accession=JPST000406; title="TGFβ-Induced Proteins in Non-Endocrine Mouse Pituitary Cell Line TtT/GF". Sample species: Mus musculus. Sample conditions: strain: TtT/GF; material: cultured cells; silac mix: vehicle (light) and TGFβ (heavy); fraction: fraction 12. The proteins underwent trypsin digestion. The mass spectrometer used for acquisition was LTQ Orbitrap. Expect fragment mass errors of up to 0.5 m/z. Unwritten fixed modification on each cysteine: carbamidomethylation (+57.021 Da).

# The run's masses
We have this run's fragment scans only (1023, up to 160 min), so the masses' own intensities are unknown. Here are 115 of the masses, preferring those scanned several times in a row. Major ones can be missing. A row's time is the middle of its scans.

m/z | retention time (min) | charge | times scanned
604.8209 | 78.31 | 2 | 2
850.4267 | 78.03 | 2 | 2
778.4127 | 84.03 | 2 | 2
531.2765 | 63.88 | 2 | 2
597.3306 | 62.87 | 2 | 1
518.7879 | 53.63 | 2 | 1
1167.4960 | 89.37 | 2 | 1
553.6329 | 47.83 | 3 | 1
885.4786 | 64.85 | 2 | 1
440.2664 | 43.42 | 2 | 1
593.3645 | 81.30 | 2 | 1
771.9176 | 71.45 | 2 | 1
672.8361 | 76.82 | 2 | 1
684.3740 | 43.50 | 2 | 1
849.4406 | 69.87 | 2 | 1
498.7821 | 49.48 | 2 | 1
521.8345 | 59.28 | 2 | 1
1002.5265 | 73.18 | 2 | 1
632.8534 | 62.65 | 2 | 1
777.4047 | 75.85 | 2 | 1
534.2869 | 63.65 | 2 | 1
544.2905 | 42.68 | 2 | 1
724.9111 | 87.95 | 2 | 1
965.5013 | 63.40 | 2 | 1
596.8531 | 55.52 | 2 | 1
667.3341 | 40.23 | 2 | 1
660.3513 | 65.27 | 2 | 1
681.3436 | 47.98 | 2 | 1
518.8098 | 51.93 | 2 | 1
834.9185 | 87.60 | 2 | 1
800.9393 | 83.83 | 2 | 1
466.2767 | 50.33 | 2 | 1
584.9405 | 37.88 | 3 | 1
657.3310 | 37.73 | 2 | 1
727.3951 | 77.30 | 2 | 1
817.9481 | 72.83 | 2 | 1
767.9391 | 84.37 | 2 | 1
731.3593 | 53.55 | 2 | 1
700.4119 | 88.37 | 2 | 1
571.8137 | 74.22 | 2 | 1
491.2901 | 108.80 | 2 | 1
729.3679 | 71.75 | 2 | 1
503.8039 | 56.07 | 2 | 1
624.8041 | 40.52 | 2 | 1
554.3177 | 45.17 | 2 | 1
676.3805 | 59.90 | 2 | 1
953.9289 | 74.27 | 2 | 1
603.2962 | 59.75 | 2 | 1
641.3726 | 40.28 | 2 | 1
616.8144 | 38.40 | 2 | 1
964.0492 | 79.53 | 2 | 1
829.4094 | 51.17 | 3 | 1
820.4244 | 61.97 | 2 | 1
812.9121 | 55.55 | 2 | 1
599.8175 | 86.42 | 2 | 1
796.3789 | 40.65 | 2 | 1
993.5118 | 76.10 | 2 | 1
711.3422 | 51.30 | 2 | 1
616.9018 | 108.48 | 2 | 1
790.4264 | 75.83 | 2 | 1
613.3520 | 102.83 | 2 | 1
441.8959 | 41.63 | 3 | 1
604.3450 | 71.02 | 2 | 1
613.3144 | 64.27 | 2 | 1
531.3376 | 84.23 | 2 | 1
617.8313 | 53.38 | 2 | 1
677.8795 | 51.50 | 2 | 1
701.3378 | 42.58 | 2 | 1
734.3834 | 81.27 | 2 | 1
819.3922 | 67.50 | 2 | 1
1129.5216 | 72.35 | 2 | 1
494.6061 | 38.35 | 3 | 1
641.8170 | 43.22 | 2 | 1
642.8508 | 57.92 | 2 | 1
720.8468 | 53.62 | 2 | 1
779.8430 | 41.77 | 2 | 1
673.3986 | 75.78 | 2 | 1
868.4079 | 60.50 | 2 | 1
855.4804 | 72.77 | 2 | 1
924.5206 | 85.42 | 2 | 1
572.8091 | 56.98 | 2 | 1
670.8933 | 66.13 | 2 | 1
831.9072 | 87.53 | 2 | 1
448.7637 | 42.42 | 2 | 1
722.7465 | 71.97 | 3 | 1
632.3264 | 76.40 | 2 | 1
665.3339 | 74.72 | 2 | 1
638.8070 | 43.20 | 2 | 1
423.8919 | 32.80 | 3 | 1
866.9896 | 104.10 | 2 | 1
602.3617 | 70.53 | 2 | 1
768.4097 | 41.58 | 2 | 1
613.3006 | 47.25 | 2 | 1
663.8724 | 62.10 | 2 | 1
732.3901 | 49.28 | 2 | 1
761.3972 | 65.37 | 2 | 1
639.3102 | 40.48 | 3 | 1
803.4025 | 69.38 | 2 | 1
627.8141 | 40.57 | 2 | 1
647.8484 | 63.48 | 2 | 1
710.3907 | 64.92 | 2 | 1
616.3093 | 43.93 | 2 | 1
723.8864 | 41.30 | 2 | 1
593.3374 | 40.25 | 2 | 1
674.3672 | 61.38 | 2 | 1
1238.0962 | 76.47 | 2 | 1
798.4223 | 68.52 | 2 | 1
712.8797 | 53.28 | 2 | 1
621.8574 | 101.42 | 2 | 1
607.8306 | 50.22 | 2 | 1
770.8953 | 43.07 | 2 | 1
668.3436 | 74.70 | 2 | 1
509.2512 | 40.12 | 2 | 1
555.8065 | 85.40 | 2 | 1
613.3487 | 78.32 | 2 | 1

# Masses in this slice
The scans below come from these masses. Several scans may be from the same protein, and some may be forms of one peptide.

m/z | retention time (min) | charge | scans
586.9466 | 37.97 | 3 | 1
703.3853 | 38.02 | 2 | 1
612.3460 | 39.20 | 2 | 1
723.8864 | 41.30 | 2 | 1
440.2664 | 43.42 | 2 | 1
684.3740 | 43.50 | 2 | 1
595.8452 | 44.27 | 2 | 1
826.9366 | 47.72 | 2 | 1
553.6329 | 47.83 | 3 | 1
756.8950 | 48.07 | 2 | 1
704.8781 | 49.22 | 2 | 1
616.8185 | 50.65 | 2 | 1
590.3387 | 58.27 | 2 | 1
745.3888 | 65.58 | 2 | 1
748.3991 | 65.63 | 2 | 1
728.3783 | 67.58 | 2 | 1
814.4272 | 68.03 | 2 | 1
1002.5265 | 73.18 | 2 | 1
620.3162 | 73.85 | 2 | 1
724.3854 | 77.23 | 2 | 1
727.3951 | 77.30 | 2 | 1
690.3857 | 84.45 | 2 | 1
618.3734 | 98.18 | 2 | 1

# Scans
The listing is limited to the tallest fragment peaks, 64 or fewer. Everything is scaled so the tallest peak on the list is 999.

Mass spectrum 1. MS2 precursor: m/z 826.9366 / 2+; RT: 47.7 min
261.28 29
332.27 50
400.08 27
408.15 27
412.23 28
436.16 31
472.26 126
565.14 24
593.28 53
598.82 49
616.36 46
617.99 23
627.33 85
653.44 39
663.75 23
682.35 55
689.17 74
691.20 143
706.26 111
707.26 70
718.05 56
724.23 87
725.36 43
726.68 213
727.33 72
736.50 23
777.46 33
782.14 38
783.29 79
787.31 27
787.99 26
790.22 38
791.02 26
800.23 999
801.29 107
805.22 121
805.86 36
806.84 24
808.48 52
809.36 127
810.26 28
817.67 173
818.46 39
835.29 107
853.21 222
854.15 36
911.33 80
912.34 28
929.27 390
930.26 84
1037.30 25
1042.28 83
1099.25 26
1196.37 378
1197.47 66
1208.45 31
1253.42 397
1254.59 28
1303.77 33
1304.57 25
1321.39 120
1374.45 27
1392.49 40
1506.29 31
Call: VTAQGPGLEPSGNIANK, firm
From: Filamin-A (Flna, Q8BTM8)
Fragment ions: 400.08 = b4 | 598.82 = y12^2+ | 627.33 = y13^2+ | 691.20 = y14^2+ | 706.26 = b8-H2O | 724.23 = b8 | 725.36 = b8 isotope | 726.68 = y15^2+ | 782.14 = y8-H2O | 783.29 = y8-NH3 | 800.23 = y8 | 801.29 = y8 isotope | 817.67 = precursor-H2O^2+ | 835.29 = b9-H2O | 853.21 = b9 | 854.15 = b9 isotope | 911.33 = y9-H2O | 912.34 = y9-H2O isotope | 929.27 = y9 | 930.26 = y9 isotope | 1037.30 = b11 | 1042.28 = y10 | 1196.37 = y12 | 1197.47 = y12 isotope | 1208.45 = b13 | 1253.42 = y13 | 1254.59 = y13 isotope | 1321.39 = b14 | 1374.45 = b15-H2O | 1392.49 = b15

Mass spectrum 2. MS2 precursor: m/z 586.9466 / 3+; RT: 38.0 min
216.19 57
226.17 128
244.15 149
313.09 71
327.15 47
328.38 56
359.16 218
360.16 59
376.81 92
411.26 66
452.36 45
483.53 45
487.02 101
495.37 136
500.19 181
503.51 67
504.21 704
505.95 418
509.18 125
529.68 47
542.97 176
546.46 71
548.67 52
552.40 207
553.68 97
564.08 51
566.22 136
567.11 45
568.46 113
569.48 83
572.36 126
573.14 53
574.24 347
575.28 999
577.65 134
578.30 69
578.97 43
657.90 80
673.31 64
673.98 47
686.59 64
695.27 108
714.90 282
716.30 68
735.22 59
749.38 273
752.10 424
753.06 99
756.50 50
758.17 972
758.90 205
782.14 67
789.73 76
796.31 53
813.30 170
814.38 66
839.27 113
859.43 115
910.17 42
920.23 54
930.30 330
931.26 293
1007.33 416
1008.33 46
Call: NESGGHAVPAGSETHFR[+6.0201], firm
From: BolA-like protein 1 (Bola1, Q9D8S9)
Fragment ions: 244.15 = b2 | 313.09 = b3-H2O | 327.15 = b7^2+ | 376.81 = b8^2+ | 495.37 = y9-H2O^2+ | 504.21 = y9^2+ | 505.95 = y15^3+ | 553.68 = y10^2+ | 564.08 = b6-H2O | 566.22 = y4 | 567.11 = y4 isotope | 657.90 = y12^2+ | 695.27 = y5 | 714.90 = y14^2+ | 716.30 = b15^2+ | 735.22 = b8-NH3 | 749.38 = y15-H2O^2+ | 752.10 = b8 | 753.06 = b8 isotope | 758.17 = y15^2+ | 782.14 = y6 | 789.73 = b16^2+ | 839.27 = y7 | 920.23 = b10 | 1007.33 = y9 | 1008.33 = y9 isotope

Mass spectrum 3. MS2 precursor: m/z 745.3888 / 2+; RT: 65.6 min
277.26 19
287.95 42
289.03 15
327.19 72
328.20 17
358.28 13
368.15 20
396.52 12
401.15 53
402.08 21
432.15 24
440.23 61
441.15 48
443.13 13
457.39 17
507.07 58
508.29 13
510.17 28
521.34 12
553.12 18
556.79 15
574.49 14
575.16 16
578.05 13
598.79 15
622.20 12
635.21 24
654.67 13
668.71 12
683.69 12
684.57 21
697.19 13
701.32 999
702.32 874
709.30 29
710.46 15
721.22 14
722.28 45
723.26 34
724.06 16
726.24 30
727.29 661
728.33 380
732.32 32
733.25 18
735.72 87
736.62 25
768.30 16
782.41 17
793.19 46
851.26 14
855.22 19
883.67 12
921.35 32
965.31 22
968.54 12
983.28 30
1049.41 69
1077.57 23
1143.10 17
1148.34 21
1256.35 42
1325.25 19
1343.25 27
Call: DLLVQQASQCLSK, good
From: Heterogeneous nuclear ribonucleoprotein U-like protein 2 (Hnrnpul2, Q00PI9)
Fragment ions: 507.07 = y4 | 635.21 = y5 | 722.28 = y6 | 793.19 = y7 | 921.35 = y8 | 965.31 = b9-H2O | 983.28 = b9 | 1049.41 = y9 | 1148.34 = y10 | 1256.35 = b11

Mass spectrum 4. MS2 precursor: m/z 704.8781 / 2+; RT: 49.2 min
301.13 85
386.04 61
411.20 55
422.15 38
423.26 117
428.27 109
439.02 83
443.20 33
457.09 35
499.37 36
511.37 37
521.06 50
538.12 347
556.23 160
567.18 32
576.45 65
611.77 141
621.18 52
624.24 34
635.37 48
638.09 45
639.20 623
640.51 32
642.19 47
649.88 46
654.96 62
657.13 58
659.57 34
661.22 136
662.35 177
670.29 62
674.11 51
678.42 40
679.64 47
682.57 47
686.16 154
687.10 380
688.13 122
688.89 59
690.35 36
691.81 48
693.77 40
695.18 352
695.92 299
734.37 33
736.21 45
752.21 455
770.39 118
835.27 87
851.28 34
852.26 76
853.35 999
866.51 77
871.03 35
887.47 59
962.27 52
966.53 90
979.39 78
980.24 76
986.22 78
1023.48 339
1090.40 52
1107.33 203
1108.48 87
Call: VSAQGITLTDNQR[+6.0201], firm
From: Tensin-1 (Tns1, E9Q0S6) (or a close relative)
Fragment ions: 386.04 = b4 | 423.26 = y3 | 443.20 = b5 | 538.12 = y4 | 556.23 = b6 | 611.77 = y11^2+ | 621.18 = y5-H2O | 639.20 = y5 | 657.13 = b7 | 695.92 = precursor-H2O^2+ | 734.37 = y6-H2O | 752.21 = y6 | 770.39 = b8 | 835.27 = y7-H2O | 853.35 = y7 | 966.53 = y8 | 1023.48 = y9

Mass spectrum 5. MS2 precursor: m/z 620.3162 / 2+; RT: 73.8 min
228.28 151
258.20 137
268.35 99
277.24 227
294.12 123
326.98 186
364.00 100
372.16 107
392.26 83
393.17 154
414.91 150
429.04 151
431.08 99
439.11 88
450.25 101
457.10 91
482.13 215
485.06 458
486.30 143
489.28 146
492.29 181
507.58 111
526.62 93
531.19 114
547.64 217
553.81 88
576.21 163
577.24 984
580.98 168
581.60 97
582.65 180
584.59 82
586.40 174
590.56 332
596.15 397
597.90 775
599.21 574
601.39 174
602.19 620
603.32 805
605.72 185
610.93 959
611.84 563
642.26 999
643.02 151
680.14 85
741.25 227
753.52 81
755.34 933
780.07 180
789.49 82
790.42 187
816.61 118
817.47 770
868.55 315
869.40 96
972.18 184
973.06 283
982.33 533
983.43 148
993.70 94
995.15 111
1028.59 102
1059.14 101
Call: AWNLICDVSR[+6.0201], firm
From: Arginine--tRNA ligase, cytoplasmic (Rars1, Q9D0I9)
Fragment ions: 372.16 = b3 | 457.10 = a4 | 482.13 = y4 | 485.06 = b4 | 610.93 = precursor-H2O^2+ | 642.26 = y5 | 741.25 = b6-NH3 | 755.34 = y6 | 868.55 = y7 | 869.40 = y7 isotope | 972.18 = b8 | 982.33 = y8 | 983.43 = y8 isotope

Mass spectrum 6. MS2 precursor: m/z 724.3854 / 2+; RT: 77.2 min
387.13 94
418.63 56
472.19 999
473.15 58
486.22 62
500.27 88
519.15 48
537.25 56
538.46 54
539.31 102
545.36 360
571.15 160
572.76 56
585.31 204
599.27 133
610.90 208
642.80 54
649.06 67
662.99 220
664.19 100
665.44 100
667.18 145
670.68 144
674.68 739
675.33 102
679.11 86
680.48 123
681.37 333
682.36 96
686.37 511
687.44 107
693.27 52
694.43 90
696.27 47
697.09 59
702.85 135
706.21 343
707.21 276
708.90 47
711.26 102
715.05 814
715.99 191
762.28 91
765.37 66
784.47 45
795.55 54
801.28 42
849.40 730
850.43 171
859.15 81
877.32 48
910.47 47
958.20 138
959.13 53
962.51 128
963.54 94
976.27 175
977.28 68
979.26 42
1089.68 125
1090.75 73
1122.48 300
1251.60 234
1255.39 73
Call: VPECLYTLPSLR, firm
From: Protein flightless-1 homolog (Flii, Q9JJ28)
Fragment ions: 472.19 = y4 | 473.15 = y4 isotope | 486.22 = b4 | 571.15 = a5 | 585.31 = y5 | 599.27 = b5 | 674.68 = y11^2+ | 686.37 = y6 | 687.44 = y6 isotope | 715.05 = precursor-H2O^2+ | 762.28 = b6 | 849.40 = y7 | 850.43 = y7 isotope | 962.51 = y8 | 963.54 = y8 isotope | 1122.48 = y9 | 1251.60 = y10

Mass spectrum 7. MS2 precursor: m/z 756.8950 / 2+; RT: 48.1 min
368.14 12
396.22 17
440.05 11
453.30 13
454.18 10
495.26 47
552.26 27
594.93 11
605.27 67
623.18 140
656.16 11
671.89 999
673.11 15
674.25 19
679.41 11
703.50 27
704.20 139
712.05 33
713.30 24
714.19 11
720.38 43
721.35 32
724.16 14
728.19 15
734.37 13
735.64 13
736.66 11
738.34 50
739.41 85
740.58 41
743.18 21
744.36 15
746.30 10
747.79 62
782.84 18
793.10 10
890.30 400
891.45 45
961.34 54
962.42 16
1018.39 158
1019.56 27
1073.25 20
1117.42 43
Call: GIPGAVGAPGPAGASGDR[+6.0201], firm
From: Collagen alpha-2(I) chain (Col1a2, Q01149)
Fragment ions: 440.05 = y4 | 495.26 = b6 | 552.26 = b7 | 605.27 = b8-H2O | 623.18 = b8 | 671.89 = y16^2+ | 720.38 = b9 | 747.79 = precursor-H2O^2+ | 890.30 = y10 | 891.45 = y10 isotope | 961.34 = y11 | 962.42 = y11 isotope | 1018.39 = y12 | 1019.56 = y12 isotope | 1117.42 = y13

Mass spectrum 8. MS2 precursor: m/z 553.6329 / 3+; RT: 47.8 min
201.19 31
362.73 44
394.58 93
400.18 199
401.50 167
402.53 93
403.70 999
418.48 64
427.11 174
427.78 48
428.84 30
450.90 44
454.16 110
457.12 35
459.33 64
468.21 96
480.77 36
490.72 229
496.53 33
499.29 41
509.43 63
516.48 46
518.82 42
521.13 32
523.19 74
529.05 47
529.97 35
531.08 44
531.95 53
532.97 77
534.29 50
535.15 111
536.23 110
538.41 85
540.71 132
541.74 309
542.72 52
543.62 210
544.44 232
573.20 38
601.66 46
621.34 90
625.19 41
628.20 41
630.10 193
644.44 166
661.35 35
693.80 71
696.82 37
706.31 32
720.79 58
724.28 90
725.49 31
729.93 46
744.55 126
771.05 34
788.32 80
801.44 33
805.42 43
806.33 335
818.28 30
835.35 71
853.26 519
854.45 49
Against scan 1, the neutral mass is about 6.02 Da heavier. Recurring here: that scan's b4, b8 and b9. Shifted by that mass, divided by the ion's charge: scan 1's y8 to 806.33, y13^2+ to 630.10, y15^2+ to 729.93.
Call: VTAQGPGLEPSGNIANK[+6.0201], good
From: Filamin-A (Flna, Q8BTM8)
Fragment ions: 394.58 = y8-H2O^2+ | 400.18 = b4 | 403.70 = y8^2+ | 427.11 = b9^2+ | 457.12 = b5 | 468.21 = y9^2+ | 544.44 = y11-H2O^2+ | 621.34 = y13-H2O^2+ | 630.10 = y13^2+ | 724.28 = b8 | 729.93 = y15^2+ | 788.32 = y8-H2O | 806.33 = y8 | 853.26 = b9 | 854.45 = b9 isotope

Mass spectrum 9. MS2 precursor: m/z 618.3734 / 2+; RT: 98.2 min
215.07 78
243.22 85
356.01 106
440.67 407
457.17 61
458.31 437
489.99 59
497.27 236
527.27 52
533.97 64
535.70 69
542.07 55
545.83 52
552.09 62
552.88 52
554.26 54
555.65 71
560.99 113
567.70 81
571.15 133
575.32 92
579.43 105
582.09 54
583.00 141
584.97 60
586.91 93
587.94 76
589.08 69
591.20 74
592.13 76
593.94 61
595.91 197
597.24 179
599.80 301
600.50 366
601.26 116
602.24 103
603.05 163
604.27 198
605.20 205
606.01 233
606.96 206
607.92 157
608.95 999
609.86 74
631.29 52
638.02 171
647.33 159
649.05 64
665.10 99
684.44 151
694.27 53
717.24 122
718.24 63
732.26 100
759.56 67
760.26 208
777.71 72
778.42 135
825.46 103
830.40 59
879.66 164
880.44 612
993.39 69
Call: ELLPVLISAM[+15.9949]K[+6.0201], firm
From: Vinculin (Vcl, Q64727)
Fragment ions: 215.07 = a2 | 243.22 = b2 | 356.01 = b3 | 440.67 = y8^2+ | 458.31 = y4 | 497.27 = y9^2+ | 552.09 = b5 | 571.15 = y5 | 608.95 = precursor-H2O^2+ | 647.33 = b6-H2O | 684.44 = y6 | 778.42 = b7 | 880.44 = y8 | 993.39 = y9

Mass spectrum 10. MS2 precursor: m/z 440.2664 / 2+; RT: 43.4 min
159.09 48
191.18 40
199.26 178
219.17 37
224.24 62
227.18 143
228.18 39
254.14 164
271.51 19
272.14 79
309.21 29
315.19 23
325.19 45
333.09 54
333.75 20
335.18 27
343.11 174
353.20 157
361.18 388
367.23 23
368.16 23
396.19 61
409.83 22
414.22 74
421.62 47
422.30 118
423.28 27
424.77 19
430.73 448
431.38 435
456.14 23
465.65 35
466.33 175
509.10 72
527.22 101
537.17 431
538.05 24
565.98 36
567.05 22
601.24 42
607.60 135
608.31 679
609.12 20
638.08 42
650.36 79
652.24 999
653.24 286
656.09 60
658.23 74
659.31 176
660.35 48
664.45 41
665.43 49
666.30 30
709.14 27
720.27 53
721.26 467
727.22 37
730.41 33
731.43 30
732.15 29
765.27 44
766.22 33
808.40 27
Call: ASIAALEAK[+6.0201], firm
From: Myosin-9 (Myh9, Q8VDD5)
Fragment ions: 159.09 = b2 | 224.24 = y2 | 254.14 = b3-H2O | 272.14 = b3 | 325.19 = b4-H2O | 335.18 = y3-H2O | 343.11 = b4 | 353.20 = y3 | 361.18 = y7^2+ | 396.19 = b5-H2O | 414.22 = b5 | 431.38 = precursor-H2O^2+ | 466.33 = y4 | 527.22 = b6 | 537.17 = y5 | 538.05 = y5 isotope | 608.31 = y6 | 609.12 = y6 isotope | 721.26 = y7 | 727.22 = b8 | 808.40 = y8

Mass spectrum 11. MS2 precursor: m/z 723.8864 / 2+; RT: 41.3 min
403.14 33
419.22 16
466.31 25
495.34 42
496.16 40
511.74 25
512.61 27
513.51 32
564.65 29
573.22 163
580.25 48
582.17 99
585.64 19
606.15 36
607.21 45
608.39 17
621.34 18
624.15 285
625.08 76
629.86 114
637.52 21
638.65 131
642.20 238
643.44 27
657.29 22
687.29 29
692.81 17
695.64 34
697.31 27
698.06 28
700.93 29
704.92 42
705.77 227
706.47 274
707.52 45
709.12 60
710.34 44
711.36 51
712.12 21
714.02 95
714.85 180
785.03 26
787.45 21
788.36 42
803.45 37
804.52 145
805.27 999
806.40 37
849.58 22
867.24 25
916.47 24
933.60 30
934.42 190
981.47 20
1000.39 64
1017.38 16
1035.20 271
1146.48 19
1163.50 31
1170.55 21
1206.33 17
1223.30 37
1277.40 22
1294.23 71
Call: GLLQTEPQNNQAK[+6.0201], firm
From: Mitochondrial fission 1 protein (Fis1, Q9CQ92)
Fragment ions: 403.14 = y7^2+ | 466.31 = y4 | 573.22 = y10-H2O^2+ | 580.25 = y5 | 582.17 = y10^2+ | 624.15 = b6-H2O | 629.86 = y11-H2O^2+ | 638.65 = y11^2+ | 642.20 = b6 | 714.85 = precursor-H2O^2+ | 788.36 = y7-NH3 | 805.27 = y7 | 806.40 = y7 isotope | 867.24 = b8 | 916.47 = y8-H2O | 934.42 = y8 | 981.47 = b9 | 1017.38 = y9-H2O | 1035.20 = y9 | 1163.50 = y10 | 1277.40 = b12-NH3

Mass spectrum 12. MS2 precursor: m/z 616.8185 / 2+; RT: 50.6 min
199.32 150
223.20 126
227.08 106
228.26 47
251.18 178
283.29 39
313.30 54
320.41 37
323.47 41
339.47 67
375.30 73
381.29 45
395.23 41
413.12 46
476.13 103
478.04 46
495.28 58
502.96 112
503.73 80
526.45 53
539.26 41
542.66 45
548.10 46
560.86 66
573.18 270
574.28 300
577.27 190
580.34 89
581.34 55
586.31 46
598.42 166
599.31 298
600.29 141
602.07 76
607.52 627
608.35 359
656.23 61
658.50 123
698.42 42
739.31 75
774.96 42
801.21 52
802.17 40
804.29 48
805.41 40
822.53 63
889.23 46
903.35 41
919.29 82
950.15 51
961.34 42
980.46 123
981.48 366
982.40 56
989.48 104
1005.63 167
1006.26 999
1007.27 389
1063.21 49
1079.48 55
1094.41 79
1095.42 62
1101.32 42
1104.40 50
Call: IISDNLTYCK[+6.0201], firm
From: Nucleolar protein 58 (Nop58, Q6DFW4)
Fragment ions: 199.32 = a2 | 227.08 = b2 | 476.13 = y3 | 577.27 = y4 | 607.52 = precursor-H2O^2+ | 656.23 = b6 | 739.31 = b7-H2O | 804.29 = y6 | 903.35 = b8-NH3 | 919.29 = y7 | 989.48 = y8-NH3 | 1006.26 = y8 | 1007.27 = y8 isotope

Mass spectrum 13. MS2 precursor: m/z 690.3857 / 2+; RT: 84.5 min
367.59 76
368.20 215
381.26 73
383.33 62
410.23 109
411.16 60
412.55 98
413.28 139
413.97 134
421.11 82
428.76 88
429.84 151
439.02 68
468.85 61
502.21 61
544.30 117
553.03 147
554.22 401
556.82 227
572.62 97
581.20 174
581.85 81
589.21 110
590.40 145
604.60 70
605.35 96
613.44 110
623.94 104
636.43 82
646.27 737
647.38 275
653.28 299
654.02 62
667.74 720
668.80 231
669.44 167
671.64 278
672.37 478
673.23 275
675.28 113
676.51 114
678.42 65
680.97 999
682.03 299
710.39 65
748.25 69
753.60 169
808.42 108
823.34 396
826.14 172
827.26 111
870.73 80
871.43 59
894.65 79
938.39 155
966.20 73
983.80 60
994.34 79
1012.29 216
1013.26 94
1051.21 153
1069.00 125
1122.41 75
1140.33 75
Call: SIQLDGLVWGASK[+6.0201], firm
From: Elongation factor 1-delta (Eef1d, P57776)
Fragment ions: 368.20 = y4 | 554.22 = y5 | 590.40 = y11^2+ | 653.28 = y6 | 680.97 = precursor-H2O^2+ | 710.39 = b7-NH3 | 748.25 = y7-H2O | 808.42 = b8-H2O | 823.34 = y8 | 938.39 = y9 | 994.34 = b9-H2O | 1012.29 = b9 | 1013.26 = b9 isotope | 1122.41 = b11-H2O | 1140.33 = b11

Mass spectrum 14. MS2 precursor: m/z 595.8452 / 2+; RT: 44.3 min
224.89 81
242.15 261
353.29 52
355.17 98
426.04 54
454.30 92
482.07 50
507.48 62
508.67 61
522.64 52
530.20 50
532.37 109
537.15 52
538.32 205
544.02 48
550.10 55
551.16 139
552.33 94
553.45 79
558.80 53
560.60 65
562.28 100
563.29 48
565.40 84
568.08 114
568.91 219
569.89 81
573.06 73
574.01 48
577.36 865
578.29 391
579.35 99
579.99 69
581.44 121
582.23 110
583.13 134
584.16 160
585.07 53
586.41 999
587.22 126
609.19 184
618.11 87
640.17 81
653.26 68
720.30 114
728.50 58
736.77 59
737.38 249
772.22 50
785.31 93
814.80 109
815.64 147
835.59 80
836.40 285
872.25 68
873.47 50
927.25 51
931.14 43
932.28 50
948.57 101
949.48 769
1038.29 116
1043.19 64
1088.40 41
Call: LQLVQAGQAEK[+6.0201], firm
From: Phenylalanine--tRNA ligase alpha subunit (Farsa, Q8C0C7)
Fragment ions: 224.89 = b2-NH3 | 242.15 = b2 | 353.29 = y3 | 355.17 = b3 | 454.30 = b4 | 538.32 = y5 | 565.40 = b5-NH3 | 586.41 = precursor-H2O^2+ | 609.19 = y6 | 653.26 = b6 | 720.30 = y7-NH3 | 737.38 = y7 | 836.40 = y8 | 949.48 = y9

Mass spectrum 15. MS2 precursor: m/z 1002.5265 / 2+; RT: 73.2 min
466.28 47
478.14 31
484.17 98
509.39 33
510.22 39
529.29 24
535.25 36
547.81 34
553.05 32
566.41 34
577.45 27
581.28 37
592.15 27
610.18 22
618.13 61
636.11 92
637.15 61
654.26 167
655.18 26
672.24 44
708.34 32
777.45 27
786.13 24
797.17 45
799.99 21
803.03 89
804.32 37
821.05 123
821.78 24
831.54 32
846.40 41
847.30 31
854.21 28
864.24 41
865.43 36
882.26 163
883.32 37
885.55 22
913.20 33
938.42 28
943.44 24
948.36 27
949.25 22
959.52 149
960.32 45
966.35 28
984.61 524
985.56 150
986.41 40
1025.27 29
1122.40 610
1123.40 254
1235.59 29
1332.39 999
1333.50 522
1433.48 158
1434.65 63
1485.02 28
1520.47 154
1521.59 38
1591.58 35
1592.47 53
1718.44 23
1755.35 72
Call: TPTLASTPIPPMSEAPYPK[+6.0201], firm
From: Nestin (Nes, Q6P5H2)
Fragment ions: 484.17 = b5 | 510.22 = y4 | 553.05 = b6-H2O | 581.28 = y5 | 618.13 = y11^2+ | 654.26 = b7-H2O | 655.18 = b7-H2O isotope | 672.24 = b7 | 797.17 = y7 | 864.24 = b9-H2O | 882.26 = b9 | 883.32 = b9 isotope | 1025.27 = y9 | 1122.40 = y10 | 1123.40 = y10 isotope | 1235.59 = y11 | 1332.39 = y12 | 1333.50 = y12 isotope | 1433.48 = y13 | 1434.65 = y13 isotope | 1520.47 = y14 | 1521.59 = y14 isotope

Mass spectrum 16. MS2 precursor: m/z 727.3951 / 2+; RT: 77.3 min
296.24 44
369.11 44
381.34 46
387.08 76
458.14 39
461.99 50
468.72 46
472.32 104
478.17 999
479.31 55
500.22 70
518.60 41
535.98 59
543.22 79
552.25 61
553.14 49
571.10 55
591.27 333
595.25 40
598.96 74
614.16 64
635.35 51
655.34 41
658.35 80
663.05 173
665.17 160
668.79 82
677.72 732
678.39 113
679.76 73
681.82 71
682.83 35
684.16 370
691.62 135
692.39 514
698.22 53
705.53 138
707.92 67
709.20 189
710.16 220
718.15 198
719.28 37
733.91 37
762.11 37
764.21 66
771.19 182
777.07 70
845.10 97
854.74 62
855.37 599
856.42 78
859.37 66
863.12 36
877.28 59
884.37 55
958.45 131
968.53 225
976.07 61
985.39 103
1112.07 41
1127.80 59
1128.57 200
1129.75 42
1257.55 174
Relative to scan 6, the neutral mass is about 6.02 Da heavier. Recurring here: that scan's b6. Moved by the same mass: that scan's y4 to 478.17, y5 to 591.27, y6 to 692.39, y7 to 855.37, y8 to 968.53.
Call: VPECLYTLPSLR[+6.0201], firm
From: Protein flightless-1 homolog (Flii, Q9JJ28)
Fragment ions: 458.14 = a4 | 478.17 = y4 | 479.31 = y4 isotope | 571.10 = a5 | 591.27 = y5 | 668.79 = y11-H2O^2+ | 677.72 = y11^2+ | 692.39 = y6 | 718.15 = precursor-H2O^2+ | 762.11 = b6 | 855.37 = y7 | 856.42 = y7 isotope | 958.45 = b8-H2O | 968.53 = y8 | 1128.57 = y9 | 1129.75 = y9 isotope | 1257.55 = y10

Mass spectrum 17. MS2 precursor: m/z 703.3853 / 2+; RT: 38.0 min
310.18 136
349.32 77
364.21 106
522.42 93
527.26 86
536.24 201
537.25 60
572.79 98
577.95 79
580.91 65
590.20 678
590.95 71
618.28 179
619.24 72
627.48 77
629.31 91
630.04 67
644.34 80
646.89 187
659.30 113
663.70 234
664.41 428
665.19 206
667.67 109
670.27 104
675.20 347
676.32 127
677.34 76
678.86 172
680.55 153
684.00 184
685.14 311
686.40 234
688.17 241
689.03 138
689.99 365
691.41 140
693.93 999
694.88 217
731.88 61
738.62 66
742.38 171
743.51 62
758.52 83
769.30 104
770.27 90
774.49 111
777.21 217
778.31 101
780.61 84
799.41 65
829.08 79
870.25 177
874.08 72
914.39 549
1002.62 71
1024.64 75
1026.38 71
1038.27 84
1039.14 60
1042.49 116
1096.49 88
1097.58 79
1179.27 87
Call: ILHQHLGAPEER[+6.0201], firm
From: Myoferlin (Myof, Q69ZN7)
Fragment ions: 310.18 = y2 | 364.21 = b3 | 536.24 = y4 | 537.25 = y4 isotope | 590.20 = y10^2+ or y5-NH3 | 629.31 = b5 | 646.89 = y11^2+ | 664.41 = y6 | 693.93 = precursor-H2O^2+ | 742.38 = b6 | 743.51 = b6 isotope | 799.41 = b7 | 914.39 = y8 | 1042.49 = y9 | 1096.49 = b10

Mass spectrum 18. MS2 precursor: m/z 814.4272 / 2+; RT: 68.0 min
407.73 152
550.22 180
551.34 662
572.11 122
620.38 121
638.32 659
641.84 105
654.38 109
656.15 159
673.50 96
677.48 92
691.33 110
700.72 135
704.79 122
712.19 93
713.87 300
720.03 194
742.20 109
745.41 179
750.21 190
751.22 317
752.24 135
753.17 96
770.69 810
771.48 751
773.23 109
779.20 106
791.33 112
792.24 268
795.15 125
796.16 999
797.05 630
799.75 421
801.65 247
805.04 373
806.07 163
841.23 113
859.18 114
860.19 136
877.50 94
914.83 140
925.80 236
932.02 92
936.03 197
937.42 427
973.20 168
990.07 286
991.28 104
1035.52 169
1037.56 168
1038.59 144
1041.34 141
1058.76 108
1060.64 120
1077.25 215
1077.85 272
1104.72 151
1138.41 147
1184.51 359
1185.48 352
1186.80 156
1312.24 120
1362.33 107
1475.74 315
Call: VTNGAFTGEISPGMIK[+6.0201], firm
From: Triosephosphate isomerase (Tpi1, P17751)
Fragment ions: 551.34 = y5 | 572.11 = b6-H2O | 638.32 = y6 | 691.33 = b7 | 751.22 = y7 | 752.24 = y7 isotope | 805.04 = precursor-H2O^2+ | 859.18 = b9-H2O | 877.50 = b9 | 937.42 = y9 | 1077.25 = b11 | 1475.74 = b15

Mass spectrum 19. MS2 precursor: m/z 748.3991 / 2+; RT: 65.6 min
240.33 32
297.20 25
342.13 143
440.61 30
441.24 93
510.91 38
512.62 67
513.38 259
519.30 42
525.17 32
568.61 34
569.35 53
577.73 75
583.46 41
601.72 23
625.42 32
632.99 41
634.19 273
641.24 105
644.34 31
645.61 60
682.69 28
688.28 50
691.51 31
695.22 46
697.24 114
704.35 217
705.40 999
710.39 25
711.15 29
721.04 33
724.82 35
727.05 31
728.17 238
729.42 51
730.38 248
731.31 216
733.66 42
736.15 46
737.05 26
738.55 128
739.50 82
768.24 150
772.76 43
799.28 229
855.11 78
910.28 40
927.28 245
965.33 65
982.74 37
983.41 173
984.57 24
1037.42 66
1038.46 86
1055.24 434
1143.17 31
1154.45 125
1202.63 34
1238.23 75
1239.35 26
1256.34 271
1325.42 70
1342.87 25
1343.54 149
Against scan 3, the neutral mass is about 6.02 Da heavier. The peaks in common include scan 3's b9 and b11. Shifted by that mass: scan 3's y4 to 513.38, y5 to 641.24, y6 to 728.17, y7 to 799.28, y8 to 927.28.
Call: DLLVQQASQCLSK[+6.0201], firm
From: Heterogeneous nuclear ribonucleoprotein U-like protein 2 (Hnrnpul2, Q00PI9)
Fragment ions: 342.13 = b3 | 441.24 = b4 | 513.38 = y4 | 569.35 = b5 | 577.73 = y10^2+ | 634.19 = y11^2+ | 641.24 = y5 | 697.24 = b6 | 711.15 = y6-NH3 | 728.17 = y6 | 768.24 = b7 | 799.28 = y7 | 910.28 = y8-NH3 | 927.28 = y8 | 965.33 = b9-H2O | 983.41 = b9 | 984.57 = b9 isotope | 1037.42 = y9-H2O | 1038.46 = y9-NH3 | 1055.24 = y9 | 1154.45 = y10 | 1256.34 = b11 | 1325.42 = b12-H2O | 1343.54 = b12

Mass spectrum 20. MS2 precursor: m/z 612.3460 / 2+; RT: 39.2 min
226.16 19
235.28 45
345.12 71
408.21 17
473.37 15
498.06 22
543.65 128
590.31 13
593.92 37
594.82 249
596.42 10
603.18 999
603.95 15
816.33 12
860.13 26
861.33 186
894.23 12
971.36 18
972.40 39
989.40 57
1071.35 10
Call: HPQPGAVELAAK[+6.0201], good
From: Multifunctional protein CAD (Cad, B2RQC6)
Fragment ions: 235.28 = b2 | 345.12 = b3-H2O | 408.21 = y4 | 543.65 = y11^2+ | 603.18 = precursor-H2O^2+ | 816.33 = b8 | 861.33 = y9 | 989.40 = y10 | 1071.35 = b11

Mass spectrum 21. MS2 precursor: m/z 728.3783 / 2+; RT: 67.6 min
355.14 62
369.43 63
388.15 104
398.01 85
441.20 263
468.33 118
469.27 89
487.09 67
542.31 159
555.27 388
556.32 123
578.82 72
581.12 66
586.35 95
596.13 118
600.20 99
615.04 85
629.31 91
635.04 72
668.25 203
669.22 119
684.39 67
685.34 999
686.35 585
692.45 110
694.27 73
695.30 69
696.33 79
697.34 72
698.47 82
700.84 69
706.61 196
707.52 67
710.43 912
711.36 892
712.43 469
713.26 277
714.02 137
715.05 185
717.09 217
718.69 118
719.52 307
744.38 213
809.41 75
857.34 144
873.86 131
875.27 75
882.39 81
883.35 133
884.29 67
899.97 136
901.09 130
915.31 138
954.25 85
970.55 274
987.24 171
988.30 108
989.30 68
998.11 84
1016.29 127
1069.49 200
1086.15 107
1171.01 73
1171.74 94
Call: SENIASLGESLAMK[+6.0201], speculative
From: Testis-specific gene 10 protein (Tsga10, Q6NY15), if the peptide is right
Fragment ions: 355.14 = y3 | 487.09 = a5 | 555.27 = y5 | 556.32 = y5 isotope | 685.34 = y13^2+ | 715.05 = b7 | 719.52 = precursor-H2O^2+

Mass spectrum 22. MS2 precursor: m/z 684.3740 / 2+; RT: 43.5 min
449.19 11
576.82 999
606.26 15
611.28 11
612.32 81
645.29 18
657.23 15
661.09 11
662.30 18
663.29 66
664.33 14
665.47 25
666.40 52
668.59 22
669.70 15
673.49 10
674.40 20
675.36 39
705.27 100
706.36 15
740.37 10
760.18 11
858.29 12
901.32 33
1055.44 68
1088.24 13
Call: GSAPPGPVPEGQIR[+6.0201], good
From: Glutathione S-transferase omega-1 (Gsto1, O09131)
Fragment ions: 576.82 = y11^2+ | 612.32 = y12^2+ | 663.29 = b8 | 664.33 = b8 isotope | 675.36 = precursor-H2O^2+ | 705.27 = y6 | 706.36 = y6 isotope | 901.32 = y8 | 1055.44 = y10

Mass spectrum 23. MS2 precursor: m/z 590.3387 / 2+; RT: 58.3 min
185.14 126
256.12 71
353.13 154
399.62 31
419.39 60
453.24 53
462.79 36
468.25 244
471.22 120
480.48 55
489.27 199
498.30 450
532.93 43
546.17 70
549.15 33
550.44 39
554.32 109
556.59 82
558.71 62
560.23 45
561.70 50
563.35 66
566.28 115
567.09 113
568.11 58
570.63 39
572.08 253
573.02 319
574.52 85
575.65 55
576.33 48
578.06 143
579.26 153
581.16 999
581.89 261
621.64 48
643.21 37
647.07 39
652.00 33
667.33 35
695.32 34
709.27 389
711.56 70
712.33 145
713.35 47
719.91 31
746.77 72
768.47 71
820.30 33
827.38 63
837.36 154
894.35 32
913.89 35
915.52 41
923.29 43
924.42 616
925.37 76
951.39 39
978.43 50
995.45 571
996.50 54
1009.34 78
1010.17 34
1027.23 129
Call: ALASQLQDSLK[+6.0201], firm
From: Vinculin (Vcl, Q64727)
Fragment ions: 185.14 = b2 | 256.12 = b3 | 353.13 = y3 | 453.24 = b5-H2O | 462.79 = y8^2+ | 468.25 = y4 | 471.22 = b5 | 489.27 = y9-H2O^2+ | 498.30 = y9^2+ | 566.28 = b6-H2O | 579.26 = y5-NH3 | 581.16 = precursor-H2O^2+ | 695.32 = b7-NH3 | 709.27 = y6 | 712.33 = b7 | 713.35 = b7 isotope | 820.30 = y7-NH3 | 827.38 = b8 | 837.36 = y7 | 924.42 = y8 | 925.37 = y8 isotope | 978.43 = y9-NH3 | 995.45 = y9 | 996.50 = y9 isotope

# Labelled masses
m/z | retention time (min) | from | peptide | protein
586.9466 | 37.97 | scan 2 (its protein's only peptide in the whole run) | NESGGHAVPAGSETHFR[+6.0201] | Bola1 (rests on one peptide)
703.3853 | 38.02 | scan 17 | ILHQHLGAPEER[+6.0201] | Myof
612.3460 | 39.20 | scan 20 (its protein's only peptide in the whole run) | HPQPGAVELAAK[+6.0201] | Cad (rests on one peptide)
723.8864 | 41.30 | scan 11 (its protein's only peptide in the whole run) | GLLQTEPQNNQAK[+6.0201] | Fis1 (rests on one peptide)
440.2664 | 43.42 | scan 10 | ASIAALEAK[+6.0201] | Myh9
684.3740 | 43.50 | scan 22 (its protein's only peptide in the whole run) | GSAPPGPVPEGQIR[+6.0201] | Gsto1 (rests on one peptide)
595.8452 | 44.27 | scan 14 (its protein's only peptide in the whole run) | LQLVQAGQAEK[+6.0201] | Farsa (rests on one peptide)
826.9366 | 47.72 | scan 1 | VTAQGPGLEPSGNIANK | Flna
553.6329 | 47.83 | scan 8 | VTAQGPGLEPSGNIANK[+6.0201] | Flna
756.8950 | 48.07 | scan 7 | GIPGAVGAPGPAGASGDR[+6.0201] | Col1a2
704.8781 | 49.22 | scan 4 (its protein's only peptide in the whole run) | VSAQGITLTDNQR[+6.0201] | Tns1 (or a close relative) (rests on one peptide)
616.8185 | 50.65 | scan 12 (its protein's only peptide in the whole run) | IISDNLTYCK[+6.0201] | Nop58 (rests on one peptide)
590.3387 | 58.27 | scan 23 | ALASQLQDSLK[+6.0201] | Vcl
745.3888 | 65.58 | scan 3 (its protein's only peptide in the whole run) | DLLVQQASQCLSK | Hnrnpul2 (rests on one peptide)
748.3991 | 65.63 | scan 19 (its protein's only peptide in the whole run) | DLLVQQASQCLSK[+6.0201] | Hnrnpul2 (rests on one peptide)
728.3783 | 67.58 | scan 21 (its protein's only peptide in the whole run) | SENIASLGESLAMK[+6.0201] (only a guess) | Tsga10, if the peptide is right (rests on one peptide)
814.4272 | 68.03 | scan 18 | VTNGAFTGEISPGMIK[+6.0201] | Tpi1
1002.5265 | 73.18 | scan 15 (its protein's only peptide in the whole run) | TPTLASTPIPPMSEAPYPK[+6.0201] | Nes (rests on one peptide)
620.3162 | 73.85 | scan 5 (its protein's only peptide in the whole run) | AWNLICDVSR[+6.0201] | Rars1 (rests on one peptide)
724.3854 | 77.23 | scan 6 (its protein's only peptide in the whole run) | VPECLYTLPSLR | Flii (rests on one peptide)
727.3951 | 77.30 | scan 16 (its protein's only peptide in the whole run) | VPECLYTLPSLR[+6.0201] | Flii (rests on one peptide)
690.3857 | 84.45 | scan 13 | SIQLDGLVWGASK[+6.0201] | Eef1d
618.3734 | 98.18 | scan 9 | ELLPVLISAM[+15.9949]K[+6.0201] | Vcl

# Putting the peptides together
- Scans 9 and 23: 2 peptides of Vinculin (Vcl, Q64727). These scans cover residues 200-210 and 571-581 of its 1066 residues.